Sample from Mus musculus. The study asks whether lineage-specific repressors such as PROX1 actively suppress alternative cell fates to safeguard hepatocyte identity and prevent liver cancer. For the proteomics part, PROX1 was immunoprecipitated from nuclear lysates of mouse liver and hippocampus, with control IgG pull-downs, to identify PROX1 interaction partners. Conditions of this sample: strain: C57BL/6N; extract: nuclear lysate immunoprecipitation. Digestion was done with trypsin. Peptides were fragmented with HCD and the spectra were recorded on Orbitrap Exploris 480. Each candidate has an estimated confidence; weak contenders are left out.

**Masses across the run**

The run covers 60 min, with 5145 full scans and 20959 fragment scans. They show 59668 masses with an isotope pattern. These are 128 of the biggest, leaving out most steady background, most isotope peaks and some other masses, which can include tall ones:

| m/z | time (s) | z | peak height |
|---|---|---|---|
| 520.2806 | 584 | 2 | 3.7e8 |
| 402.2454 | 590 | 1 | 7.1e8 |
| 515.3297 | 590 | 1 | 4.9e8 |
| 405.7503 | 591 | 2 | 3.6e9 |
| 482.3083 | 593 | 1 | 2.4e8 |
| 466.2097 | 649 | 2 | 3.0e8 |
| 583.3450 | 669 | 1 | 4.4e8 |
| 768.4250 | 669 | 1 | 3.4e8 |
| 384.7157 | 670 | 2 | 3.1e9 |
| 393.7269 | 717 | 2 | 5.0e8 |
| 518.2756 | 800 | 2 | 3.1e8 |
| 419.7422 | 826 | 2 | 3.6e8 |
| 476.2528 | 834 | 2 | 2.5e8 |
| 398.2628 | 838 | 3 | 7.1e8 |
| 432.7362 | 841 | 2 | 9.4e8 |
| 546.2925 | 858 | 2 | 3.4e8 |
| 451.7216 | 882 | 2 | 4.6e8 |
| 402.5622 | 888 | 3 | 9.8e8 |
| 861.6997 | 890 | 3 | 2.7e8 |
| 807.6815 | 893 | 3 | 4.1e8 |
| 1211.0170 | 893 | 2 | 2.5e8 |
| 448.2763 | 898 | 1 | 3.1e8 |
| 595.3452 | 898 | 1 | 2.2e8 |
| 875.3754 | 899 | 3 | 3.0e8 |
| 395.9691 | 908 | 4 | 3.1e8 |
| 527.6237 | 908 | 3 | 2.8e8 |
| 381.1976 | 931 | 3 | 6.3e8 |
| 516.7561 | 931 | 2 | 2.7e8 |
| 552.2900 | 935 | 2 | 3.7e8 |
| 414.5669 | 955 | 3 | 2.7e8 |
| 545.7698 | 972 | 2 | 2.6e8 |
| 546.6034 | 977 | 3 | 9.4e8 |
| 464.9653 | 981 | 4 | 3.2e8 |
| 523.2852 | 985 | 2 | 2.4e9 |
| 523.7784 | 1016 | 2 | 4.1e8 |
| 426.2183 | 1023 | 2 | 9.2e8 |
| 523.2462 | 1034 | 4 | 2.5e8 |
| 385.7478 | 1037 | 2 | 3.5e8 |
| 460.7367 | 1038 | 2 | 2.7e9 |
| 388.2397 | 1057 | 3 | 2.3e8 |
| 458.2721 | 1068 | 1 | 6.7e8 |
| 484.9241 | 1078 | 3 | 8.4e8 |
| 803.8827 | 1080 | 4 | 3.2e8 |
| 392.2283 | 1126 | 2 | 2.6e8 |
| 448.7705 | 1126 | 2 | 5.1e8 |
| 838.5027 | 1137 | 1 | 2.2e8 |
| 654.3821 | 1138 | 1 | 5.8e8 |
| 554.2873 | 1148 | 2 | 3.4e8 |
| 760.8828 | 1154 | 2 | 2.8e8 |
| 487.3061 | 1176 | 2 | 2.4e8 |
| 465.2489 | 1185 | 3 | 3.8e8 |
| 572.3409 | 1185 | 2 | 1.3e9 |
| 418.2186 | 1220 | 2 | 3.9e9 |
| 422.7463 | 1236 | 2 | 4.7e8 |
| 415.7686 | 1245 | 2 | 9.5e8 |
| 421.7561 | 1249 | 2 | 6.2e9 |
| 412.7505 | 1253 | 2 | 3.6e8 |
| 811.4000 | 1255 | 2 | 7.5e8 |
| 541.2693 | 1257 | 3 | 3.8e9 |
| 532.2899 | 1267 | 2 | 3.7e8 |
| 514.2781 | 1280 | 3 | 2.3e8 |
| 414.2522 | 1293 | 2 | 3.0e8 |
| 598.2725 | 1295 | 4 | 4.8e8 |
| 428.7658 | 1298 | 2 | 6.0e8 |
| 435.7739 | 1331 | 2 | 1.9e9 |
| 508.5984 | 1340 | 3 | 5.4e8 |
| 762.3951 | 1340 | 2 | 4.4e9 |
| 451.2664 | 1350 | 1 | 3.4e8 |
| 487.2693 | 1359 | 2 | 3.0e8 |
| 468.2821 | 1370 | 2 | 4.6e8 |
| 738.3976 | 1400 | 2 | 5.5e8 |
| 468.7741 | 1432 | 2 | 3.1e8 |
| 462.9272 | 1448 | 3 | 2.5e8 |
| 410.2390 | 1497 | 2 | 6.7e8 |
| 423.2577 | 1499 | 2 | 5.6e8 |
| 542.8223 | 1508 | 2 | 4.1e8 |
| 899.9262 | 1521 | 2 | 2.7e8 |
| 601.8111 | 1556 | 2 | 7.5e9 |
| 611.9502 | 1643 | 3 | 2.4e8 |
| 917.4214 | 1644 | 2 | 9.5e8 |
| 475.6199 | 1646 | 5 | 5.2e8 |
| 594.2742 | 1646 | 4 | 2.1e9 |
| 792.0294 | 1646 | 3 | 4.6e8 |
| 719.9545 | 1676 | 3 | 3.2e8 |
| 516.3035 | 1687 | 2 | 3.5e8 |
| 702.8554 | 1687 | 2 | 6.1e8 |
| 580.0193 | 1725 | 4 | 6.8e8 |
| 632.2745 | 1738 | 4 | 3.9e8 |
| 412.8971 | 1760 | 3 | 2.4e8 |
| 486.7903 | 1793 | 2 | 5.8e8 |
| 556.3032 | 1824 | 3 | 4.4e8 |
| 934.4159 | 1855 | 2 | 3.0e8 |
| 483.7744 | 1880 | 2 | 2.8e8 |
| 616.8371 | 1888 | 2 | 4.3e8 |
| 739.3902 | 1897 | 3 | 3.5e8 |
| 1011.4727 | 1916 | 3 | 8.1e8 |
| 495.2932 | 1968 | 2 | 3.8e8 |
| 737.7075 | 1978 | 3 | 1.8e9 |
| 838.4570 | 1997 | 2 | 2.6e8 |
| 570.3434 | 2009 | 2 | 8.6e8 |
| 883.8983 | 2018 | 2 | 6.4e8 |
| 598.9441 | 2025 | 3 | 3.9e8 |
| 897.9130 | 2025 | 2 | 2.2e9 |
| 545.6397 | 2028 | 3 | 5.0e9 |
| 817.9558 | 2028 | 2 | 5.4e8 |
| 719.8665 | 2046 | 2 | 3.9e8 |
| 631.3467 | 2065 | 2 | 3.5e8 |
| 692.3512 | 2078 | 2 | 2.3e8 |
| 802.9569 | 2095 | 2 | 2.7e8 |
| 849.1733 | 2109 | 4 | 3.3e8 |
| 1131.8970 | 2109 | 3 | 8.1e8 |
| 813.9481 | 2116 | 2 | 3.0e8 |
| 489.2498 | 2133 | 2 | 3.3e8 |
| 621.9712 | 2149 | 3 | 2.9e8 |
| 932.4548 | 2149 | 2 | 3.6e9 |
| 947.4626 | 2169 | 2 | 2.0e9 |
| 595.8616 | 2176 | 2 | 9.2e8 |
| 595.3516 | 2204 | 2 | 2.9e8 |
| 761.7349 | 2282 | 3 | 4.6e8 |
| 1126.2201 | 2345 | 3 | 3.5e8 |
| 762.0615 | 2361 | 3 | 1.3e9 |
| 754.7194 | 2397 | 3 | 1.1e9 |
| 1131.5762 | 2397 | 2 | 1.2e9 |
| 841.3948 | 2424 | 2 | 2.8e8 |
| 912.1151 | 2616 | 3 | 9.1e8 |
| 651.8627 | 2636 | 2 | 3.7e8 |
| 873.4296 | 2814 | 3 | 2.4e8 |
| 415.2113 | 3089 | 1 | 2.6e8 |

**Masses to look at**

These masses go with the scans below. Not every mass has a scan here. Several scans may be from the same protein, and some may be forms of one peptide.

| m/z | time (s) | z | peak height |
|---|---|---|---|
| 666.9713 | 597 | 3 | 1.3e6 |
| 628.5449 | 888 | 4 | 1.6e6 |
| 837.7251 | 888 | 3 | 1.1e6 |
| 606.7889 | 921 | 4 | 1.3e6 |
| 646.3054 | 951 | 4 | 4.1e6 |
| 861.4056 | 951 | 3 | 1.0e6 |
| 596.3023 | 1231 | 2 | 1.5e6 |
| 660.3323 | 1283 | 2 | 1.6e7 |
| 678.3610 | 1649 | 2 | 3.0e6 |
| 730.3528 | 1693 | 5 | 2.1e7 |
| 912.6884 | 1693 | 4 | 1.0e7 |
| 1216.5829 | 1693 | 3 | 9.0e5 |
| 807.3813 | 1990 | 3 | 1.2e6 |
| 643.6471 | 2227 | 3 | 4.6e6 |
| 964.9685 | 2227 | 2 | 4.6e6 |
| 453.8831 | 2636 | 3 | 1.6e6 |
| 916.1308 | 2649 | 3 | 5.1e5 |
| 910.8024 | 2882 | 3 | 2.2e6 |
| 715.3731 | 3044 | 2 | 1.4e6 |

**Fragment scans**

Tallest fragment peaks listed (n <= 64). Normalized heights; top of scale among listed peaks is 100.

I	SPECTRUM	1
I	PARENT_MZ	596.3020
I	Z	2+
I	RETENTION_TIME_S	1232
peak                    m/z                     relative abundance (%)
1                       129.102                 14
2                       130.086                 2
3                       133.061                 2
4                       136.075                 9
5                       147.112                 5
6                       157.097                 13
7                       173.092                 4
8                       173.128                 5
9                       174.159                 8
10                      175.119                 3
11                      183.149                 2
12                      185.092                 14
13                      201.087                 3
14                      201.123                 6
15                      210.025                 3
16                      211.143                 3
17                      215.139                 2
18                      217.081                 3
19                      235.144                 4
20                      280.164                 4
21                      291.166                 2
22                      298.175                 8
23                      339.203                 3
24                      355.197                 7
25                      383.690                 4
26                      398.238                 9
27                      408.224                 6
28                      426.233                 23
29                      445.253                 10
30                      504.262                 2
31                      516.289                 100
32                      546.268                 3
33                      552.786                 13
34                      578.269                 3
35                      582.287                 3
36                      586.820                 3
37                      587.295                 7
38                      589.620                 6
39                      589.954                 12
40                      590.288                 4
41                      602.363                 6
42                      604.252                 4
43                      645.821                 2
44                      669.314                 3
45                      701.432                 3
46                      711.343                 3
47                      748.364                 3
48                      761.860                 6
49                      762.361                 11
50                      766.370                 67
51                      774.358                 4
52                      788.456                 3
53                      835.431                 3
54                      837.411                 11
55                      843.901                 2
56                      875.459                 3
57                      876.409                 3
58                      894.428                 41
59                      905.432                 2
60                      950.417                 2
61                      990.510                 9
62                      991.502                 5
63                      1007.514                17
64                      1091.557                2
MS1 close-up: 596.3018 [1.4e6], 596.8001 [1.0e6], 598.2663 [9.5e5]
Sequences that fit:
1. SPLGAPSGSFSGK | 99%
Annotated peaks: 147.112 y1 +K | 291.166 y3 +SG | 582.287 y6 +GSF | 669.314 y7 +S | 766.370 y8 +P | 383.690 y8(2+) | 837.411 y9 +A | 894.428 y10 +G | 1007.514 y11 +L | 504.262 y11(2+) | 552.786 y12(2+) +P | 185.092 b2 +SP | 298.175 b3 +L | 355.197 b4 +G | 426.233 b5 +A | 129.102 y1-H2O | 130.086 y1-NH3 | 748.364 y8-H2O | 280.164 b3-H2O | 408.224 b5-H2O | 157.097 a2 | 398.238 a5 | 587.295 parent-H2O(2+) | 183.149 int(PL-CO) | 211.143 int(PL) | 339.203 int(PLGA)

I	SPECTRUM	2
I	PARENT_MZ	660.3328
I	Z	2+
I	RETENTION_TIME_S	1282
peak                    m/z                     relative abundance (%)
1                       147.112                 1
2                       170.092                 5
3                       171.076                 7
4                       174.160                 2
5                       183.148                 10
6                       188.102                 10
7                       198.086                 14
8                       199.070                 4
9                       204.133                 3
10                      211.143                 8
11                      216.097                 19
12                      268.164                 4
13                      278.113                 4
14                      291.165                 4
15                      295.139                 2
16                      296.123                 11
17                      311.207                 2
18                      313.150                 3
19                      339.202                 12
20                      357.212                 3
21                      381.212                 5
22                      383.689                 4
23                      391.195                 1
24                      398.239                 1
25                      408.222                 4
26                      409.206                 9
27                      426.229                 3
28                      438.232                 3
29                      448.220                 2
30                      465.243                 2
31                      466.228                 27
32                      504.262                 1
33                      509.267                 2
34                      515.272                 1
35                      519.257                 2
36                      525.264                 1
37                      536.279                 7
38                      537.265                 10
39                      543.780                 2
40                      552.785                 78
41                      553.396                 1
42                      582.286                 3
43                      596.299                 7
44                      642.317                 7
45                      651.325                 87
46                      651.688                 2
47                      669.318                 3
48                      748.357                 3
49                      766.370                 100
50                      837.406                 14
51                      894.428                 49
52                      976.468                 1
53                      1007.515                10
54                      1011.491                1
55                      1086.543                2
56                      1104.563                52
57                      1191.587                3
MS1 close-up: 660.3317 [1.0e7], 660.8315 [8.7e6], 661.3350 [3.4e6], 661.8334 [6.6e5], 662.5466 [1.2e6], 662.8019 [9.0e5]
Against scan 1, this peptide measures about 128.06 Da heavier. Shared peaks include that scan's y7, y8, y8(2+), y9, y10, y11, y11(2+) and y12(2+). Shifted by that mass: scan 1's b2 to 313.150 (b3 here), b3 to 426.229 (b4 here).
Sequences that fit:
1. QSPLGAPSGSFSGK | 99%
Annotated peaks: 147.112 y1 +K | 204.133 y2 +G | 291.165 y3 +S | 438.232 y4 +F | 525.264 y5 +S | 582.286 y6 +G | 669.318 y7 +S | 766.370 y8 +P | 383.689 y8(2+) | 837.406 y9 +A | 894.428 y10 +G | 1007.515 y11 +L | 504.262 y11(2+) | 1104.563 y12 +P | 552.785 y12(2+) | 1191.587 y13 +S | 596.299 y13(2+) | 216.097 b2 +QS | 313.150 b3 +P | 426.229 b4 +L | 748.357 y8-H2O | 1086.543 y12-H2O | 543.780 y12-H2O(2+) | 198.086 b2-H2O | 199.070 b2-NH3 | 295.139 b3-H2O | 296.123 b3-NH3 | 408.222 b4-H2O | 409.206 b4-NH3 | 465.243 b5-H2O | 466.228 b5-NH3 | 536.279 b6-H2O | 537.265 b6-NH3 | 1011.491 b11-H2O | 188.102 a2 | 398.239 a4 | 651.325 parent-H2O(2+) | 183.148 int(PL-CO) | 211.143 int(PL) | 268.164 int(PLG) | 339.202 int(PLGA)

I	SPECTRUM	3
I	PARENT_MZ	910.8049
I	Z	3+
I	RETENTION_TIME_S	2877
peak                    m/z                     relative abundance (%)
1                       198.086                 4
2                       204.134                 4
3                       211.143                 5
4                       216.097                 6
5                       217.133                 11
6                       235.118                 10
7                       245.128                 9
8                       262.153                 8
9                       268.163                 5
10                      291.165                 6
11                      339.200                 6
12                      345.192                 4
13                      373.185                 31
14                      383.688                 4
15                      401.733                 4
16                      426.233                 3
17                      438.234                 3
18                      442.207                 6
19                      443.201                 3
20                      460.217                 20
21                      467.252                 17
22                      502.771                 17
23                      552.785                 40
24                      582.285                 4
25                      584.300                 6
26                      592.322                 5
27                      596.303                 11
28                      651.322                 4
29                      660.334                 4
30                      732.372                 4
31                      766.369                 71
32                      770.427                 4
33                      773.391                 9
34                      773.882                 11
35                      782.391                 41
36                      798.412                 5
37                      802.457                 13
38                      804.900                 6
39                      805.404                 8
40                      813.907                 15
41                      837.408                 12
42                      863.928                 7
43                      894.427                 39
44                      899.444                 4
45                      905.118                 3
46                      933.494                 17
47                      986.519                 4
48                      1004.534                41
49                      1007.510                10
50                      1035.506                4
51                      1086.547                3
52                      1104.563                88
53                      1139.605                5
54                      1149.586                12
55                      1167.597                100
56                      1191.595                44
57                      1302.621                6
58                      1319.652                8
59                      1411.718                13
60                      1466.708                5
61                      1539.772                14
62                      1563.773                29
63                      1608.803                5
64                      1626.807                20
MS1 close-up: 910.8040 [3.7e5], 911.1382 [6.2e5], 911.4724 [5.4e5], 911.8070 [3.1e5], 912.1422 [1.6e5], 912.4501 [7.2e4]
Relative to scan 2, the neutral mass is about 1410.74 Da heavier. The peaks in common include that scan's y8(2+), y9, y10, y11, y12, y12(2+), y13 and y13(2+). Moved by the same mass: that scan's b2 to 1626.807 (b14 here).
Sequences that fit:
1. HPFPLPLMAYPFQSPLGAPSGSFSGK | 90%
Annotated peaks: 204.134 y2 +GK | 291.165 y3 +S | 438.234 y4 +F | 582.285 y6 +GS | 766.369 y8 +PS | 383.688 y8(2+) | 837.408 y9 +A | 894.427 y10 +G | 1007.510 y11 +L | 1104.563 y12 +P | 552.785 y12(2+) | 1191.595 y13 +S | 596.303 y13(2+) | 1319.652 y14 +Q | 660.334 y14(2+) | 1466.708 y15 +F | 1563.773 y16 +P | 782.391 y16(2+) | 863.928 y17(2+) +Y | 899.444 y18(2+) +A | 235.118 b2 +HP | 592.322 b5 +FPL | 345.192 b6(2+) +P | 802.457 b7 +L | 401.733 b7(2+) | 933.494 b8 +M | 467.252 b8(2+) | 1004.534 b9 +A | 502.771 b9(2+) | 1167.597 b10 +Y | 584.300 b10(2+) | 1411.718 b12 +PF | 1539.772 b13 +Q | 1626.807 b14 +S | 813.907 b14(2+) | 1086.547 y12-H2O | 1302.621 y14-NH3 | 773.391 y16-H2O(2+) | 773.882 y16-NH3(2+) | 986.519 b9-H2O | 1149.586 b10-H2O | 1608.803 b14-H2O | 804.900 b14-H2O(2+) | 1139.605 a10 | 905.118 parent-NH3(3+) | 198.086 int(QS-H2O) | 211.143 int(PL) | 216.097 int(QS) | 217.133 int(PF-CO) | 245.128 int(PF) | 268.163 int(PLG) | 339.200 int(PLGA) | 373.185 int(PFQ) | 426.233 int(QSPL) | 460.217 int(PFQS) | 805.404 b14-H2O(2+) iso1

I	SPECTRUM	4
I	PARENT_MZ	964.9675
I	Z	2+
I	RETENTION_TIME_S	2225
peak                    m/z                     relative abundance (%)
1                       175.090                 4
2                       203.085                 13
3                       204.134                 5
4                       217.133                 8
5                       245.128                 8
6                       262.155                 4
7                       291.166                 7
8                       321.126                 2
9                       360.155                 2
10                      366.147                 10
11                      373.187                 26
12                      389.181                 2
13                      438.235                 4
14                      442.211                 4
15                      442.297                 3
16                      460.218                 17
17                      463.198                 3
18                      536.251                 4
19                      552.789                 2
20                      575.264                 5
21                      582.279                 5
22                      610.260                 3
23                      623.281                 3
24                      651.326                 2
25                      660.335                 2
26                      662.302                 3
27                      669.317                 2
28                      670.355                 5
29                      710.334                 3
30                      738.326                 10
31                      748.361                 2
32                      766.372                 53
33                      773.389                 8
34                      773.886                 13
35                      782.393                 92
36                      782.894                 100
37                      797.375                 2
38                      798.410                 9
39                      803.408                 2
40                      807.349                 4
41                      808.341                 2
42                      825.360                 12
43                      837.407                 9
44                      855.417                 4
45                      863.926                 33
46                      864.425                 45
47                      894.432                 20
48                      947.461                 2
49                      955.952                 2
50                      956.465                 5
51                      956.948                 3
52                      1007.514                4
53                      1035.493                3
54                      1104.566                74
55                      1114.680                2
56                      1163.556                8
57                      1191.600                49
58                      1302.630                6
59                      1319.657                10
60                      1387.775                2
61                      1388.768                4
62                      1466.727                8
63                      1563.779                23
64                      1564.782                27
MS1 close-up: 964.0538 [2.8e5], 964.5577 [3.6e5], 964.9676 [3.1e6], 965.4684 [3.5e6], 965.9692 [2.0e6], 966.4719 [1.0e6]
Against scan 2, this peptide measures about 609.27 Da heavier. The peaks in common include scan 2's y7, y8, y9, y10, y11, y12, y12(2+) and y13. Shifted by that mass: that scan's b2 to 825.360 (b7 here), b4 to 1035.493 (b9 here).
Sequences that fit:
1. MAYPFQSPLGAPSGSFSGK | 99%
Annotated peaks: 204.134 y2 +GK | 291.166 y3 +S | 438.235 y4 +F | 669.317 y7 +SGS | 766.372 y8 +P | 837.407 y9 +A | 894.432 y10 +G | 1007.514 y11 +L | 1104.566 y12 +P | 552.789 y12(2+) | 1191.600 y13 +S | 1319.657 y14 +Q | 660.335 y14(2+) | 1466.727 y15 +F | 1563.779 y16 +P | 782.393 y16(2+) | 863.926 y17(2+) +Y | 203.085 b2 +MA | 366.147 b3 +Y | 463.198 b4 +P | 738.326 b6 +FQ | 825.360 b7 +S | 1035.493 b9 +PL | 1163.556 b11 +GA | 748.361 y8-H2O | 1302.630 y14-NH3 | 651.326 y14-H2O(2+) | 773.389 y16-H2O(2+) | 773.886 y16-NH3(2+) | 855.417 y17-NH3(2+) | 807.349 b7-H2O | 175.090 a2 | 710.334 a6 | 955.952 parent-H2O(2+) | 217.133 int(PF-CO) | 245.128 int(PF) | 373.187 int(PFQ) | 460.218 int(PFQS) | 536.251 int(YPFQ) | 670.355 int(PFQSPL) | 782.894 y16(2+) iso1 | 864.425 y17(2+) iso1 | 1564.782 y16 iso1

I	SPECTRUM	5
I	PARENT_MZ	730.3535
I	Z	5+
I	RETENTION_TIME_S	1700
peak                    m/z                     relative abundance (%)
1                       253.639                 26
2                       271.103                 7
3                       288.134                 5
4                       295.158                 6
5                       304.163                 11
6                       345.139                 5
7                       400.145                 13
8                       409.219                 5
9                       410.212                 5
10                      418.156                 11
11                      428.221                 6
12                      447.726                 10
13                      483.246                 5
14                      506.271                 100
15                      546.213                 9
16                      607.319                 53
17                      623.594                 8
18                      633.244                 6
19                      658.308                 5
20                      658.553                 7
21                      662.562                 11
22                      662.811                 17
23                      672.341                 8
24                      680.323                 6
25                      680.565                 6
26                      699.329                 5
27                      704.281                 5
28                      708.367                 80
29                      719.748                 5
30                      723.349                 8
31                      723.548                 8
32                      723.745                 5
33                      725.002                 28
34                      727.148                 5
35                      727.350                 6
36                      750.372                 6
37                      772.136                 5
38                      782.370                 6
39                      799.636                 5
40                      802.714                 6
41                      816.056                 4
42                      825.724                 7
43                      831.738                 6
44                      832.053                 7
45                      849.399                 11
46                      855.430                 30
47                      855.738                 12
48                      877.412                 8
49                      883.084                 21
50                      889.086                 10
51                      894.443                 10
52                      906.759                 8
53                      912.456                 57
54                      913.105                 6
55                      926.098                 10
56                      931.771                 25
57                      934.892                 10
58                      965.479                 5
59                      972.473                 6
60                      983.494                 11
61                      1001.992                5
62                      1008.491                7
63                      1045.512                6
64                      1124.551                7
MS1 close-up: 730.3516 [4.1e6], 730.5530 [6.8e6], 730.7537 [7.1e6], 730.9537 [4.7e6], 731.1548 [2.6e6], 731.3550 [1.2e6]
Sequences that fit:
1. NSSEQSASGPATGGHHQPLHQSPLSATAGFTTPSFR | 90%
Annotated peaks: 409.219 y3 +SFR | 506.271 y4 +P | 253.639 y4(2+) | 607.319 y5 +T | 304.163 y5(2+) | 708.367 y6 +T | 855.430 y7 +F | 428.221 y7(2+) | 912.456 y8 +G | 983.494 y9 +A | 418.156 b4 | 546.213 b5 +Q | 633.244 b6 +S | 704.281 b7 +A | 802.714 b24(3+) | 889.086 b27(3+) +SAT | 931.771 b29(3+) +AG | 295.158 y5-H2O(2+) | 894.443 y8-H2O | 447.726 y8-H2O(2+) | 965.479 y9-H2O | 483.246 y9-H2O(2+) | 271.103 b3-H2O | 400.145 b4-H2O | 345.139 int(SEQ)

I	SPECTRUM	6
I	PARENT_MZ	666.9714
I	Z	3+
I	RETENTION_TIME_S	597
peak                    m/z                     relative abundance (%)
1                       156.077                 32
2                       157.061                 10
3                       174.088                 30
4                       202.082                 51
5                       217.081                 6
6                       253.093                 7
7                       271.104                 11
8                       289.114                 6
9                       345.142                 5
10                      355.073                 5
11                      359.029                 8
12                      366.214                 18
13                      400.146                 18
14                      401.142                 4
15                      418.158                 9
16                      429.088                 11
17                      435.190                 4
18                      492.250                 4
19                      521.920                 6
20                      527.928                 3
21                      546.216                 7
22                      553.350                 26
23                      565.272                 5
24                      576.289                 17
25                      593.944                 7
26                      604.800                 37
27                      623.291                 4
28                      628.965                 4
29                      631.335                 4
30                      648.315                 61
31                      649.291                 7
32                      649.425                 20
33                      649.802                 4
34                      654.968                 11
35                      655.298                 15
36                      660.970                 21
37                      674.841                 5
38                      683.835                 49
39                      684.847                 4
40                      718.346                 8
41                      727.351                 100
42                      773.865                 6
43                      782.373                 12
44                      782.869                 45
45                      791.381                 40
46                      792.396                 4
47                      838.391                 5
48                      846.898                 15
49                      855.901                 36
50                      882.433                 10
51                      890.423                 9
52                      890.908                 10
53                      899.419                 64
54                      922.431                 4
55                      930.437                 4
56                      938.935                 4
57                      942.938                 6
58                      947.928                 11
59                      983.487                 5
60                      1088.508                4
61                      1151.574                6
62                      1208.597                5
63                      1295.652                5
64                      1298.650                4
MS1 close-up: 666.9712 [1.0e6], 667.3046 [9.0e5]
Sequences that fit:
1. NSSEQSASGPATGGHHQPLH | 99%
Annotated peaks: 156.077 y1 +H | 366.214 y3 +PL | 631.335 y5 +HQ | 882.433 y8 +GGH | 983.487 y9 +T | 1151.574 y11 +PA | 576.289 y11(2+) | 1208.597 y12 +G | 604.800 y12(2+) | 648.315 y13(2+) +S | 683.835 y14(2+) +A | 727.351 y15(2+) +S | 791.381 y16(2+) +Q | 855.901 y17(2+) +E | 899.419 y18(2+) +S | 942.938 y19(2+) +S | 202.082 b2 +NS | 289.114 b3 +S | 418.158 b4 +E | 546.216 b5 +Q | 718.346 y15-H2O(2+) | 782.373 y16-H2O(2+) | 782.869 y16-NH3(2+) | 846.898 y17-H2O(2+) | 890.908 y18-NH3(2+) | 271.104 b3-H2O | 400.146 b4-H2O | 174.088 a2 | 660.970 parent-H2O(3+) | 217.081 int(SE) | 345.142 int(SEQ)

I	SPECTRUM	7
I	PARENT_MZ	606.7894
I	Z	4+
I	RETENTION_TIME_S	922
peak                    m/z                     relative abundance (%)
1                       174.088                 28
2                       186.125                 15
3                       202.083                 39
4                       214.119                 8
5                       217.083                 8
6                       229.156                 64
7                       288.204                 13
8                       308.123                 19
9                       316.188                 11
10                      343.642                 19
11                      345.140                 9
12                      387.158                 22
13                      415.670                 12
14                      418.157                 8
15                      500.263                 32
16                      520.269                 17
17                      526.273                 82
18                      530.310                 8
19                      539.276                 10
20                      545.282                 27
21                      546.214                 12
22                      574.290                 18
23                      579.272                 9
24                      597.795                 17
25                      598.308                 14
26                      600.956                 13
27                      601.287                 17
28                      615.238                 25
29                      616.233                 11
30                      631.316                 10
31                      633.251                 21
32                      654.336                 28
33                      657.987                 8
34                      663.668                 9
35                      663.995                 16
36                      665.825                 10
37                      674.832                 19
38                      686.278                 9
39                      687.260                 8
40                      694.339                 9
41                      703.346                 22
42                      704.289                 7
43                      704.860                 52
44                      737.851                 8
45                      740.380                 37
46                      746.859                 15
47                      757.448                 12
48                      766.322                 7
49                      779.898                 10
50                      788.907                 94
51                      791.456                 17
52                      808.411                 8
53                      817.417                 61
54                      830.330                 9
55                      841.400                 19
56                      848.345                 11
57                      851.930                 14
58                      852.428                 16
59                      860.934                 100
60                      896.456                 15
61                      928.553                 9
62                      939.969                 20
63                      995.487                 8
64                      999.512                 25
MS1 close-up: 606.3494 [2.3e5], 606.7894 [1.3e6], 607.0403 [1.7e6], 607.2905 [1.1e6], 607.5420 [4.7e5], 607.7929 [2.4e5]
Relative to scan 6, the neutral mass is about 425.24 Da heavier. Recurring here: scan 6's b2, b4 and b5. Moved by the same mass, divided by the ion's charge: that scan's y11(2+) to 788.907 (y15(2+) here), y12(2+) to 817.417 (y16(2+) here), y13(2+) to 860.934 (y17(2+) here), y14(2+) to 896.456 (y18(2+) here), y15(2+) to 939.969 (y19(2+) here).
Sequences that fit:
1. NSSEQSASGPATGGHHQPLHQSPL | 99%
Annotated peaks: 229.156 y2 +PL | 316.188 y3 +S | 654.336 y12(2+) | 704.860 y13(2+) +T | 740.380 y14(2+) +A | 788.907 y15(2+) +P | 526.273 y15(3+) | 817.417 y16(2+) +G | 545.282 y16(3+) | 860.934 y17(2+) +S | 574.290 y17(3+) | 896.456 y18(2+) +A | 939.969 y19(2+) +S | 202.083 b2 +NS | 418.157 b4 +SE | 546.214 b5 +Q | 633.251 b6 +S | 704.289 b7 +A | 848.345 b9 +SG | 520.269 y9-NH3(2+) | 779.898 y15-H2O(2+) | 808.411 y16-H2O(2+) | 851.930 y17-H2O(2+) | 852.428 y17-NH3(2+) | 995.487 y20-NH3(2+) | 615.238 b6-H2O | 686.278 b7-H2O | 687.260 b7-NH3 | 830.330 b9-H2O | 174.088 a2 | 217.083 int(SE) | 345.140 int(SEQ)

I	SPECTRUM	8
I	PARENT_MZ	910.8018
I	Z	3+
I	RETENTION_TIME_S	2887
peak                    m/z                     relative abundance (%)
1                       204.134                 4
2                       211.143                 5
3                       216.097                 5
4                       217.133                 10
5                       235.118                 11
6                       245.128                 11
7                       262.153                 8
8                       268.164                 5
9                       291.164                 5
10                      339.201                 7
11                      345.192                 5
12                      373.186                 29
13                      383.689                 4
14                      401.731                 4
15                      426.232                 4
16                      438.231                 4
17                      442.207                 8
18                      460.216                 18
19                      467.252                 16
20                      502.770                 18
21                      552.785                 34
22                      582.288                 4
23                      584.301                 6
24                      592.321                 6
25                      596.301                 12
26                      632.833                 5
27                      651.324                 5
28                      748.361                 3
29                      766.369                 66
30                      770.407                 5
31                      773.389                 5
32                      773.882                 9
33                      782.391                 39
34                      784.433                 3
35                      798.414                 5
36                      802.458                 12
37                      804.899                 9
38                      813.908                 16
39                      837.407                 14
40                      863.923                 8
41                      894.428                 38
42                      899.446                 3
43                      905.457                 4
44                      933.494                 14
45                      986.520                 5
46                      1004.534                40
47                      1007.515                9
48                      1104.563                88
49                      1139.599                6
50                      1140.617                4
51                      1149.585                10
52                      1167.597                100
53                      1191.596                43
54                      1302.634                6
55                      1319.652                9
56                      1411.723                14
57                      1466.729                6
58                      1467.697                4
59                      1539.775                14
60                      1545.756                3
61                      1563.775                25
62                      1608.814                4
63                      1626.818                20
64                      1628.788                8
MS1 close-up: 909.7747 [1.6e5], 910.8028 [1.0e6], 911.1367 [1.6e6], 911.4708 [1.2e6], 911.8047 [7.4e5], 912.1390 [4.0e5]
Same precursor as scan 3 and at about the same time. Shared peaks include that scan's y13, y13(2+), y14, y15, y16, y16(2+), y17(2+) and y18(2+).
Sequences that fit:
1. HPFPLPLMAYPFQSPLGAPSGSFSGK | 99%
Annotated peaks: 204.134 y2 +GK | 291.164 y3 +S | 438.231 y4 +F | 582.288 y6 +GS | 766.369 y8 +PS | 383.689 y8(2+) | 837.407 y9 +A | 894.428 y10 +G | 1007.515 y11 +L | 1104.563 y12 +P | 552.785 y12(2+) | 1191.596 y13 +S | 596.301 y13(2+) | 1319.652 y14 +Q | 1466.729 y15 +F | 1563.775 y16 +P | 782.391 y16(2+) | 863.923 y17(2+) +Y | 899.446 y18(2+) +A | 235.118 b2 +HP | 592.321 b5 +FPL | 345.192 b6(2+) +P | 802.458 b7 +L | 401.731 b7(2+) | 933.494 b8 +M | 467.252 b8(2+) | 1004.534 b9 +A | 502.770 b9(2+) | 1167.597 b10 +Y | 584.301 b10(2+) | 632.833 b11(2+) +P | 1411.723 b12 +F | 1539.775 b13 +Q | 1626.818 b14 +S | 813.908 b14(2+) | 748.361 y8-H2O | 1302.634 y14-NH3 | 651.324 y14-H2O(2+) | 1545.756 y16-H2O | 773.389 y16-H2O(2+) | 773.882 y16-NH3(2+) | 986.520 b9-H2O | 1149.585 b10-H2O | 804.899 b14-H2O(2+) | 1139.599 a10 | 211.143 int(PL) | 216.097 int(QS) | 217.133 int(PF-CO) | 245.128 int(PF) | 268.164 int(PLG) | 339.201 int(PLGA) | 373.186 int(PFQ) | 426.232 int(QSPL) | 460.216 int(PFQS)

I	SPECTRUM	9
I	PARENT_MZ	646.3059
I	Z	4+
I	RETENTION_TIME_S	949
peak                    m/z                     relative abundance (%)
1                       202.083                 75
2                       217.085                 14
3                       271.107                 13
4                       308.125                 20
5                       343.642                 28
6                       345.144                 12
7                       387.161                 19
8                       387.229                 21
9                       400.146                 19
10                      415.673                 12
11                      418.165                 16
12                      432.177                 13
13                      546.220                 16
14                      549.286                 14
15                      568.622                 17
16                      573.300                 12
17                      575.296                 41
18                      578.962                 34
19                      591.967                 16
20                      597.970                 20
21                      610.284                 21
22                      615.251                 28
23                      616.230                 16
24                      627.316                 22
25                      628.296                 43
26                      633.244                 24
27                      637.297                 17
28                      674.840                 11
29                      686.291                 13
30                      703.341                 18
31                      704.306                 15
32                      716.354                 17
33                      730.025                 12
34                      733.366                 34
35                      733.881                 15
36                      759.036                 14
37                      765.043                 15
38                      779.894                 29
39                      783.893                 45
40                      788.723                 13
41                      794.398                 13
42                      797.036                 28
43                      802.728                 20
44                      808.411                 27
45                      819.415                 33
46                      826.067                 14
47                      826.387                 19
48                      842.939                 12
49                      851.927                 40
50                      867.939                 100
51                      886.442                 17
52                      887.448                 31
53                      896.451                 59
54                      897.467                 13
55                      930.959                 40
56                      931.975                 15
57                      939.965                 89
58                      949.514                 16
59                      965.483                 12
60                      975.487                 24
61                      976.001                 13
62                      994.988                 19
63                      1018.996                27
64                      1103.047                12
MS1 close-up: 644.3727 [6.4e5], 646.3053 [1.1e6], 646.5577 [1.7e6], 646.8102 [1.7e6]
Compared with scan 7, this peptide measures about 158.07 Da heavier. The peaks in common include scan 7's b2, b5 and b6. Moved by the same mass, divided by the ion's charge: scan 7's y2 to 387.229 (y4 here), y12(2+) to 733.366 (y14(2+) here), y13(2+) to 783.893 (y15(2+) here), y14(2+) to 819.415 (y16(2+) here), y15(2+) to 867.939 (y17(2+) here).
Sequences that fit:
1. NSSEQSASGPATGGHHQPLHQSPLSA | 90%
Annotated peaks: 387.229 y4 | 949.514 y9 | 733.366 y14(2+) | 783.893 y15(2+) +T | 819.415 y16(2+) +A | 867.939 y17(2+) +P | 578.962 y17(3+) | 896.451 y18(2+) +G | 597.970 y18(3+) | 939.965 y19(2+) +S | 975.487 y20(2+) +A | 1018.996 y21(2+) +S | 202.083 b2 +NS | 546.220 b5 +SEQ | 633.244 b6 +S | 887.448 y18-H2O(2+) | 930.959 y19-H2O(2+) | 271.107 b3-H2O | 400.146 b4-H2O | 616.230 b6-NH3 | 217.085 int(SE) | 345.144 int(SEQ) | 432.177 int(SSEQ)

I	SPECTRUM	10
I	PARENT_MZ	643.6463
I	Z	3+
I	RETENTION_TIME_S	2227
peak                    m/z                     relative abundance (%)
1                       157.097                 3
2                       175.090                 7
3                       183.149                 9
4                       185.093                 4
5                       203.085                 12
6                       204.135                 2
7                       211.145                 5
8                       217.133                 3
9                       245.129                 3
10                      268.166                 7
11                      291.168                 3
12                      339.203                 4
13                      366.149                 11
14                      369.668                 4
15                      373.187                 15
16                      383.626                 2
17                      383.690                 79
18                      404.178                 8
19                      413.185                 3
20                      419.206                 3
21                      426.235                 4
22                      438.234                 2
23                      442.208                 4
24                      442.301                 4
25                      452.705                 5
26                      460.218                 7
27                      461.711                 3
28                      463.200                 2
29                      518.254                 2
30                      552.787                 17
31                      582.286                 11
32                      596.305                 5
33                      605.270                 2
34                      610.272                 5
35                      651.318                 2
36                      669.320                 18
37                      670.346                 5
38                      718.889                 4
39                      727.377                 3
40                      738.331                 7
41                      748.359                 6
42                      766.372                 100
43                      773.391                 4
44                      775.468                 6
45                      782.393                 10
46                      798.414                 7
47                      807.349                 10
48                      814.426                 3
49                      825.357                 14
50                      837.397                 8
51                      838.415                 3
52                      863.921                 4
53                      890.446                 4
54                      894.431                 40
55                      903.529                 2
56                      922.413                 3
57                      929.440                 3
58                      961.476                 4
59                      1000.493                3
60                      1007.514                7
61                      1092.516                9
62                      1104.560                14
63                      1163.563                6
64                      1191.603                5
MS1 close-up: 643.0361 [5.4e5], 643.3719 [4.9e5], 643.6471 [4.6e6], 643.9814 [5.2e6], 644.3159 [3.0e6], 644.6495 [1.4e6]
The same neutral mass as scan 4, at another charge and at about the same time. Shared peaks include scan 4's y8, y10, y11, y12, y12(2+), y13, y16(2+) and y17(2+).
Sequences that fit:
1. MAYPFQSPLGAPSGSFSGK | 99%
Annotated peaks: 204.135 y2 +GK | 291.168 y3 +S | 438.234 y4 +F | 582.286 y6 +GS | 669.320 y7 +S | 766.372 y8 +P | 383.690 y8(2+) | 419.206 y9(2+) +A | 894.431 y10 +G | 1007.514 y11 +L | 1104.560 y12 +P | 552.787 y12(2+) | 1191.603 y13 +S | 596.305 y13(2+) | 782.393 y16(2+) +PFQ | 863.921 y17(2+) +Y | 203.085 b2 +MA | 366.149 b3 +Y | 463.200 b4 +P | 610.272 b5 +F | 738.331 b6 +Q | 825.357 b7 +S | 922.413 b8 +P | 1092.516 b10 +LG | 1163.563 b11 +A | 651.318 y7-H2O | 748.359 y8-H2O | 773.391 y16-H2O(2+) | 890.446 y18-H2O(2+) | 807.349 b7-H2O | 175.090 a2 | 157.097 int(SP-CO) | 183.149 int(PL-CO) | 185.093 int(SP) | 211.145 int(PL) | 217.133 int(PF-CO) | 245.129 int(PF) | 268.166 int(PLG) | 339.203 int(PLGA) | 373.187 int(PFQ) | 426.235 int(QSPL) | 460.218 int(PFQS)

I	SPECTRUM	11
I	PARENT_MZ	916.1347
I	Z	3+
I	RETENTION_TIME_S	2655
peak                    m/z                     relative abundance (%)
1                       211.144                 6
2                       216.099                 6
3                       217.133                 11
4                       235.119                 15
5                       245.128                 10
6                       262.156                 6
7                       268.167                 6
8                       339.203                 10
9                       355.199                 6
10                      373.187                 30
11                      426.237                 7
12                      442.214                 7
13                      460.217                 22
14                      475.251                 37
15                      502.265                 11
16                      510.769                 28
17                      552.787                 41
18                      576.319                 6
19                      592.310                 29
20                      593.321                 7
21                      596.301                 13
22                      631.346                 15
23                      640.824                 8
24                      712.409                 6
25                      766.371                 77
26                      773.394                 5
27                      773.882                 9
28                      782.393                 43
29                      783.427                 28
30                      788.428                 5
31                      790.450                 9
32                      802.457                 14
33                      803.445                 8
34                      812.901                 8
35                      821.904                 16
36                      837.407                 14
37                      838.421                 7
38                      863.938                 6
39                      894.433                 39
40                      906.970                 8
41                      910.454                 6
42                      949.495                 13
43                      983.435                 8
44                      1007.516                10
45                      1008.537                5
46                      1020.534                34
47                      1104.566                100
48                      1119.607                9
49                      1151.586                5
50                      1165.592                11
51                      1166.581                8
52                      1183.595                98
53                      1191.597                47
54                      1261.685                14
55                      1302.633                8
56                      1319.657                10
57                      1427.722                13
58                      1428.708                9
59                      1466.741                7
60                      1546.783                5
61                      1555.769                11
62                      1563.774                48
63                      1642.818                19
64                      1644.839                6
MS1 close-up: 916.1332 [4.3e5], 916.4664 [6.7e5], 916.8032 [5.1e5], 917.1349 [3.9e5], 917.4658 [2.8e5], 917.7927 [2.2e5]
Against scan 3, this peptide measures about 15.99 Da heavier. The peaks in common include that scan's y11, y12, y12(2+), y13, y13(2+), y14, y16 and y16(2+). Shifted by that mass, divided by the ion's charge: that scan's b8 to 949.495, b8(2+) to 475.251, b9 to 1020.534, b9(2+) to 510.769, b10 to 1183.595.
Sequences that fit:
1. HPFPLPLM(ox)AYPFQSPLGAPSGSFSGK | 99%
Annotated peaks: 766.371 y8 | 837.407 y9 +A | 894.433 y10 +G | 1007.516 y11 +L | 1104.566 y12 +P | 552.787 y12(2+) | 1191.597 y13 +S | 596.301 y13(2+) | 1319.657 y14 +Q | 1466.741 y15 +F | 1563.774 y16 +P | 782.393 y16(2+) | 235.119 b2 +HP | 802.457 b7 | 949.495 b8 +M(ox) | 475.251 b8(2+) | 1020.534 b9 +A | 510.769 b9(2+) | 1183.595 b10 +Y | 592.310 b10(2+) | 640.824 b11(2+) +P | 1427.722 b12 +F | 1555.769 b13 +Q | 1642.818 b14 +S | 821.904 b14(2+) | 1302.633 y14-NH3 | 773.394 y16-H2O(2+) | 773.882 y16-NH3(2+) | 1165.592 b10-H2O | 812.901 b14-H2O(2+) | 910.454 parent-NH3(3+) | 211.144 int(PL) | 216.099 int(QS) | 217.133 int(PF-CO) | 245.128 int(PF) | 268.167 int(PLG) | 339.203 int(PLGA) | 355.199 int(SPLG) | 373.187 int(PFQ) | 426.237 int(QSPL) | 460.217 int(PFQS)

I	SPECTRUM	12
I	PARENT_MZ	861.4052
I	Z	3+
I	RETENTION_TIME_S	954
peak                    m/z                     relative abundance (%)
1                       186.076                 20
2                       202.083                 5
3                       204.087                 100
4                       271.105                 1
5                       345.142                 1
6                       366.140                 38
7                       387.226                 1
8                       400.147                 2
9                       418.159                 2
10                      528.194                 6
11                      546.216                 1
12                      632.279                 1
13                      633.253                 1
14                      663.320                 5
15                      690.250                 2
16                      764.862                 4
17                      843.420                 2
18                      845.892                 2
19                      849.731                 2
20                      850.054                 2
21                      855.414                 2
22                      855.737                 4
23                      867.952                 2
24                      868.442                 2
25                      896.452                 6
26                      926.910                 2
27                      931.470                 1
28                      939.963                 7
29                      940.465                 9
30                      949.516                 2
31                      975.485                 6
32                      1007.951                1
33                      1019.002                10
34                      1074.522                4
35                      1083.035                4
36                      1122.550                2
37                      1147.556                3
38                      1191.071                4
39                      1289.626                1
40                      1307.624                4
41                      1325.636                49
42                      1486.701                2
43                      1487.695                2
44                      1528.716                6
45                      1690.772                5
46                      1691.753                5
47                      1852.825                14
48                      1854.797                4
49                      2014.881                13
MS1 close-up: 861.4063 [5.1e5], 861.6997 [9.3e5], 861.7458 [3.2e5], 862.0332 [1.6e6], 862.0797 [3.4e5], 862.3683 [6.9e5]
The same neutral mass as scan 9, at another charge and at about the same time. Shared peaks include scan 9's b5, b6, y4, y9, y18(2+), y19(2+), y20(2+) and y21(2+).
Sequences that fit:
1. NSSEQSASGPATGGHHQPLHQSPLSA | 90%
Annotated peaks: 387.226 y4 | 949.516 y9 | 896.452 y18(2+) | 939.963 y19(2+) +S | 975.485 y20(2+) +A | 1019.002 y21(2+) +S | 1083.035 y22(2+) +Q | 1147.556 y23(2+) +E | 1191.071 y24(2+) +S | 202.083 b2 +NS | 418.159 b4 +SE | 546.216 b5 +Q | 633.253 b6 +S | 1074.522 y22-NH3(2+) | 271.105 b3-H2O | 400.147 b4-H2O | 855.737 parent-NH3(3+) | 940.465 y19(2+) iso1

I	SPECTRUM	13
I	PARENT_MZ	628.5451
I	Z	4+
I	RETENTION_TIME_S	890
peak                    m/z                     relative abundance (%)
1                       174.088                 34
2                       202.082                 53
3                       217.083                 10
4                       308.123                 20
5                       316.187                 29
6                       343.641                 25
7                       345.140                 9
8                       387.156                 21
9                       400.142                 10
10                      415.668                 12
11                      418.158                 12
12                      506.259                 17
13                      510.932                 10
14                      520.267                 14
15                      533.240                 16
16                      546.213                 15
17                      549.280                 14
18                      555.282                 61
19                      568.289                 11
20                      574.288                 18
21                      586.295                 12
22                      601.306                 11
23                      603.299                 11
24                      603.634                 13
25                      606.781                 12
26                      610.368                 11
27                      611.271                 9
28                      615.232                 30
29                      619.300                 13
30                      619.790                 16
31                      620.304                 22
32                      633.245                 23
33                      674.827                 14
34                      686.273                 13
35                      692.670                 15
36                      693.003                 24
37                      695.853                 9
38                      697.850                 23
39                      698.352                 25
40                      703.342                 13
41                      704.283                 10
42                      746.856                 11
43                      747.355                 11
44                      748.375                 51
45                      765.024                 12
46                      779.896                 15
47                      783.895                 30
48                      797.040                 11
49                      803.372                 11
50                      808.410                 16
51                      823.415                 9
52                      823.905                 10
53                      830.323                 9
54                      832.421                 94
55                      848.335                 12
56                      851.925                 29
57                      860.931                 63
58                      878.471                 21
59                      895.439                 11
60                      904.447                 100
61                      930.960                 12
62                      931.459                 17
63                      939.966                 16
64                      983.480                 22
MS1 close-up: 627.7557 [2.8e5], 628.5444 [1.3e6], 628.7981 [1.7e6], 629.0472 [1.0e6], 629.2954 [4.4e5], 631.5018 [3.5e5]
Against scan 12, this peptide measures about 71.04 Da lighter. Recurring here: that scan's b2, b4, b5 and b6. Moved by the same mass, divided by the ion's charge: that scan's y4 to 316.187 (y3 here), y9 to 878.471 (y8 here), y18(2+) to 860.931 (y17(2+) here), y19(2+) to 904.447 (y18(2+) here), y20(2+) to 939.966 (y19(2+) here).
Sequences that fit:
1. NSSEQSASGPATGGHHQPLHQSPLS | 99%
Annotated peaks: 316.187 y3 +PLS | 878.471 y8 | 697.850 y13(2+) | 748.375 y14(2+) +T | 783.895 y15(2+) +A | 832.421 y16(2+) +P | 555.282 y16(3+) | 860.931 y17(2+) +G | 574.288 y17(3+) | 904.447 y18(2+) +S | 603.299 y18(3+) | 939.966 y19(2+) +A | 983.480 y20(2+) +S | 202.082 b2 +NS | 418.158 b4 +SE | 546.213 b5 +Q | 633.245 b6 +S | 704.283 b7 +A | 848.335 b9 +SG | 765.024 b23(3+) | 823.415 y16-H2O(2+) | 823.905 y16-NH3(2+) | 851.925 y17-H2O(2+) | 895.439 y18-H2O(2+) | 930.960 y19-H2O(2+) | 931.459 y19-NH3(2+) | 400.142 b4-H2O | 615.232 b6-H2O | 686.273 b7-H2O | 830.323 b9-H2O | 174.088 a2 | 217.083 int(SE) | 345.140 int(SEQ) | 603.634 y18(3+) iso1 | 698.352 y13(2+) iso1

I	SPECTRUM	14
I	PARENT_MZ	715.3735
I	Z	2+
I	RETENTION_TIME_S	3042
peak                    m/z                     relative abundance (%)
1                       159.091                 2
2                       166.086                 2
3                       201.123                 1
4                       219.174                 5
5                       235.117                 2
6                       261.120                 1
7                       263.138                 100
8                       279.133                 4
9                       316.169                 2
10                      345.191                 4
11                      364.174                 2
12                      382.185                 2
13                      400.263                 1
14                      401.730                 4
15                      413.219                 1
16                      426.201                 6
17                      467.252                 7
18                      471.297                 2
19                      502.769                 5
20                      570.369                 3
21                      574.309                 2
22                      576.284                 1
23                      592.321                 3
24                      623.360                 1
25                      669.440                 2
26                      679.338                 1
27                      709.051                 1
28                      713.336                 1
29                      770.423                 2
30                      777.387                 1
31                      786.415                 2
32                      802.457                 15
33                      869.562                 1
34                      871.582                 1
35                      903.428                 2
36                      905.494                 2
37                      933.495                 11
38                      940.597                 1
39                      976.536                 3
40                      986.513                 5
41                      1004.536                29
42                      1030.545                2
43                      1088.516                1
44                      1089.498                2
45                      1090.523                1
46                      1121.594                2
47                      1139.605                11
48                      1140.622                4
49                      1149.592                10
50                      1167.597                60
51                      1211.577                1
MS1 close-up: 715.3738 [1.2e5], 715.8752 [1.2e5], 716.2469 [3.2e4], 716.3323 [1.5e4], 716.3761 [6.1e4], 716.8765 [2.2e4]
Compared with scan 8, this peptide measures about 1300.65 Da lighter. Recurring here: that scan's b6(2+), b7, b7(2+), b8, b8(2+), b9, b9(2+) and b10.
Sequences that fit:
1. HPFPLPLMAYPF | 99%
Annotated peaks: 166.086 y1 +F | 263.138 y2 +P | 426.201 y3 +Y | 235.117 b2 +HP | 382.185 b3 +F | 592.321 b5 +PL | 345.191 b6(2+) +P | 802.457 b7 +L | 401.730 b7(2+) | 933.495 b8 +M | 467.252 b8(2+) | 1004.536 b9 +A | 502.769 b9(2+) | 1167.597 b10 +Y | 364.174 b3-H2O | 574.309 b5-H2O | 986.513 b9-H2O | 1149.592 b10-H2O | 976.536 a9 | 1139.605 a10 | 261.120 int(YP) | 316.169 int(LMA) | 413.219 int(PLMA) | 576.284 int(PLMAY) | 623.360 int(PLPLMA)

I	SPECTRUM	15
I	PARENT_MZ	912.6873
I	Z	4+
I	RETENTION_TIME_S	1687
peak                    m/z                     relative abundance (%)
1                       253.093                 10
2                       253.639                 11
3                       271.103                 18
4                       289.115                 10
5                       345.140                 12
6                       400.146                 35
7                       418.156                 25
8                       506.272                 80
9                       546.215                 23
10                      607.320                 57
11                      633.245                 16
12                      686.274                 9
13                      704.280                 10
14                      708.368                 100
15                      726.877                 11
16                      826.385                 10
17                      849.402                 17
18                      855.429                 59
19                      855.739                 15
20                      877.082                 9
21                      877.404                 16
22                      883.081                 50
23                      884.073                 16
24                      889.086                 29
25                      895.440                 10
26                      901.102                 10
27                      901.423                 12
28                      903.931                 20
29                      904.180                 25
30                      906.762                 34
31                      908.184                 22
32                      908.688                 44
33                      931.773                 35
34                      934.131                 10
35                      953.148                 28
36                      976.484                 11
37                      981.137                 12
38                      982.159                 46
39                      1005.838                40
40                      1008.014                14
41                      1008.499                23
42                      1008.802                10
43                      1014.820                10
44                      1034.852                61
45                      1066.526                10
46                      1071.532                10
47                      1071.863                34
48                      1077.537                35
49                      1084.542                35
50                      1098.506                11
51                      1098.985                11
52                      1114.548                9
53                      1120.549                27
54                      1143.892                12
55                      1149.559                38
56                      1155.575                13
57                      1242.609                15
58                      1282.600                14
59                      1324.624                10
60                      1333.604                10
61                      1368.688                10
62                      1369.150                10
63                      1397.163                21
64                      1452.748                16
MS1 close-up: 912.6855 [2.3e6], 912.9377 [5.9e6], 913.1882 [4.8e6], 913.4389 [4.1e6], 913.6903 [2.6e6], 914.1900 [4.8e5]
Same neutral mass as scan 5, at another charge and at about the same time. Recurring here: scan 5's b7, b27(3+), b29(3+), y4, y4(2+), y5, y6 and y7.
Sequences that fit:
1. NSSEQSASGPATGGHHQPLHQSPLSATAGFTTPSFR | 99%
Annotated peaks: 506.272 y4 | 253.639 y4(2+) | 607.320 y5 +T | 708.368 y6 +T | 855.429 y7 +F | 1084.542 y10 +TAG | 1155.575 y11 +A | 1242.609 y12 +S | 1452.748 y14 +PL | 726.877 y14(2+) | 1008.014 y19(2+) | 934.131 y27(3+) | 953.148 y28(3+) +G | 982.159 y29(3+) +S | 1005.838 y30(3+) +A | 1034.852 y31(3+) +S | 1077.537 y32(3+) +Q | 1120.549 y33(3+) +E | 1149.559 y34(3+) +S | 289.115 b3 +NSS | 418.156 b4 +E | 546.215 b5 +Q | 633.245 b6 +S | 704.280 b7 +A | 1098.506 b22(2+) | 1282.600 b26(2+) | 889.086 b27(3+) +T | 1397.163 b29(2+) +AG | 931.773 b29(3+) | 895.440 y8-NH3 | 1066.526 y10-H2O | 271.103 b3-H2O | 400.146 b4-H2O | 686.274 b7-H2O | 1324.624 b27-NH3(2+) | 908.184 parent-H2O(4+) | 345.140 int(SEQ)

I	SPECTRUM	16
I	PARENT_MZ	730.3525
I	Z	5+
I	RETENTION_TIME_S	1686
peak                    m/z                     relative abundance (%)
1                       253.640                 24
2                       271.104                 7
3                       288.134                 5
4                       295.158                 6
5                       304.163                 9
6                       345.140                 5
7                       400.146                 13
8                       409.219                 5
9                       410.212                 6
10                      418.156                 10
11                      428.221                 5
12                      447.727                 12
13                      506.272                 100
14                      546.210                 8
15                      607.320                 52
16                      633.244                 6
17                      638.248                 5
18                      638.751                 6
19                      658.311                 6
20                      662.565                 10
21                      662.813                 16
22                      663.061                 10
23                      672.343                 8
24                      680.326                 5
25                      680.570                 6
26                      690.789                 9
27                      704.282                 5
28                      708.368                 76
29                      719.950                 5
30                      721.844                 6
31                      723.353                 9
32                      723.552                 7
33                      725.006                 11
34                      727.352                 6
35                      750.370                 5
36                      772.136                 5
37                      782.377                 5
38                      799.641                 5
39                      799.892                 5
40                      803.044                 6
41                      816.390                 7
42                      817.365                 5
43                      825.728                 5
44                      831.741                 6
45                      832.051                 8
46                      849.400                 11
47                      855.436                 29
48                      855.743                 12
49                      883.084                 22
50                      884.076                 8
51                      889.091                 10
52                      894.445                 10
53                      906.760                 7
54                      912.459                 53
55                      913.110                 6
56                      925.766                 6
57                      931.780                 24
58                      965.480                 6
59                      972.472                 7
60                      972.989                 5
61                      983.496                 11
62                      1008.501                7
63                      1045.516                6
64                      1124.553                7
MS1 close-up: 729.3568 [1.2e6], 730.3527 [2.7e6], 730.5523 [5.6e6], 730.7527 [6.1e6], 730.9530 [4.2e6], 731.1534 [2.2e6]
Same precursor as scan 5 and at about the same time. Recurring here: scan 5's y4(2+), y5, y5(2+), y6, y7, y7(2+), y8 and y9.
Sequences that fit:
1. NSSEQSASGPATGGHHQPLHQSPLSATAGFTTPSFR | 90%
Annotated peaks: 409.219 y3 +SFR | 506.272 y4 +P | 253.640 y4(2+) | 607.320 y5 +T | 304.163 y5(2+) | 708.368 y6 +T | 855.436 y7 +F | 428.221 y7(2+) | 912.459 y8 +G | 983.496 y9 +A | 672.343 y19(3+) | 418.156 b4 | 546.210 b5 +Q | 633.244 b6 +S | 704.282 b7 +A | 889.091 b27(3+) | 931.780 b29(3+) +AG | 295.158 y5-H2O(2+) | 894.445 y8-H2O | 447.727 y8-H2O(2+) | 965.480 y9-H2O | 271.104 b3-H2O | 400.146 b4-H2O | 345.140 int(SEQ)

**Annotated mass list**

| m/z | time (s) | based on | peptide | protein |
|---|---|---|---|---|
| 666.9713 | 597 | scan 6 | NSSEQSASGPATGGHHQPLH | Prox1 |
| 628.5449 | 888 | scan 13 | NSSEQSASGPATGGHHQPLHQSPLS | Prox1 |
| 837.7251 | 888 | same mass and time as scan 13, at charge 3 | NSSEQSASGPATGGHHQPLHQSPLS | Prox1 |
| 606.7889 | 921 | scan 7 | NSSEQSASGPATGGHHQPLHQSPL | Prox1 |
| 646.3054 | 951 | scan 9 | NSSEQSASGPATGGHHQPLHQSPLSA | Prox1 |
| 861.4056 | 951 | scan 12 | NSSEQSASGPATGGHHQPLHQSPLSA | Prox1 |
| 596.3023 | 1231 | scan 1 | SPLGAPSGSFSGK | Prox1 |
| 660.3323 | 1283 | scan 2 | QSPLGAPSGSFSGK | Prox1 |
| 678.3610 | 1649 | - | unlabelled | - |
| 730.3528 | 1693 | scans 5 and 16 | NSSEQSASGPATGGHHQPLHQSPLSATAGFTTPSFR | Prox1 |
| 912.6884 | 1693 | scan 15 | NSSEQSASGPATGGHHQPLHQSPLSATAGFTTPSFR | Prox1 |
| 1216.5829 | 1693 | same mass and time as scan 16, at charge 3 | NSSEQSASGPATGGHHQPLHQSPLSATAGFTTPSFR | Prox1 |
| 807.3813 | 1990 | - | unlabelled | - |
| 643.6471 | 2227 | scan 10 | MAYPFQSPLGAPSGSFSGK | Prox1 |
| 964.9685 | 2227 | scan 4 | MAYPFQSPLGAPSGSFSGK | Prox1 |
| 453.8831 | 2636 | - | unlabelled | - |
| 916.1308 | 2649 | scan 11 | HPFPLPLM(ox)AYPFQSPLGAPSGSFSGK | Prox1 |
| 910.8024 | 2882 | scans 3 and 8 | HPFPLPLMAYPFQSPLGAPSGSFSGK | Prox1 |
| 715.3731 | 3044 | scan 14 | HPFPLPLMAYPF | Prox1 |

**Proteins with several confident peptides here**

- Scans 1, 2, 3, 4, 5, 6, 7, 8, 9, 10, 11, 12, 13, 14, 15 and 16: 10 peptides of Prospero homeobox protein 1 (Prox1, P48437). These scans cover residues 446-507 of its 737 residues.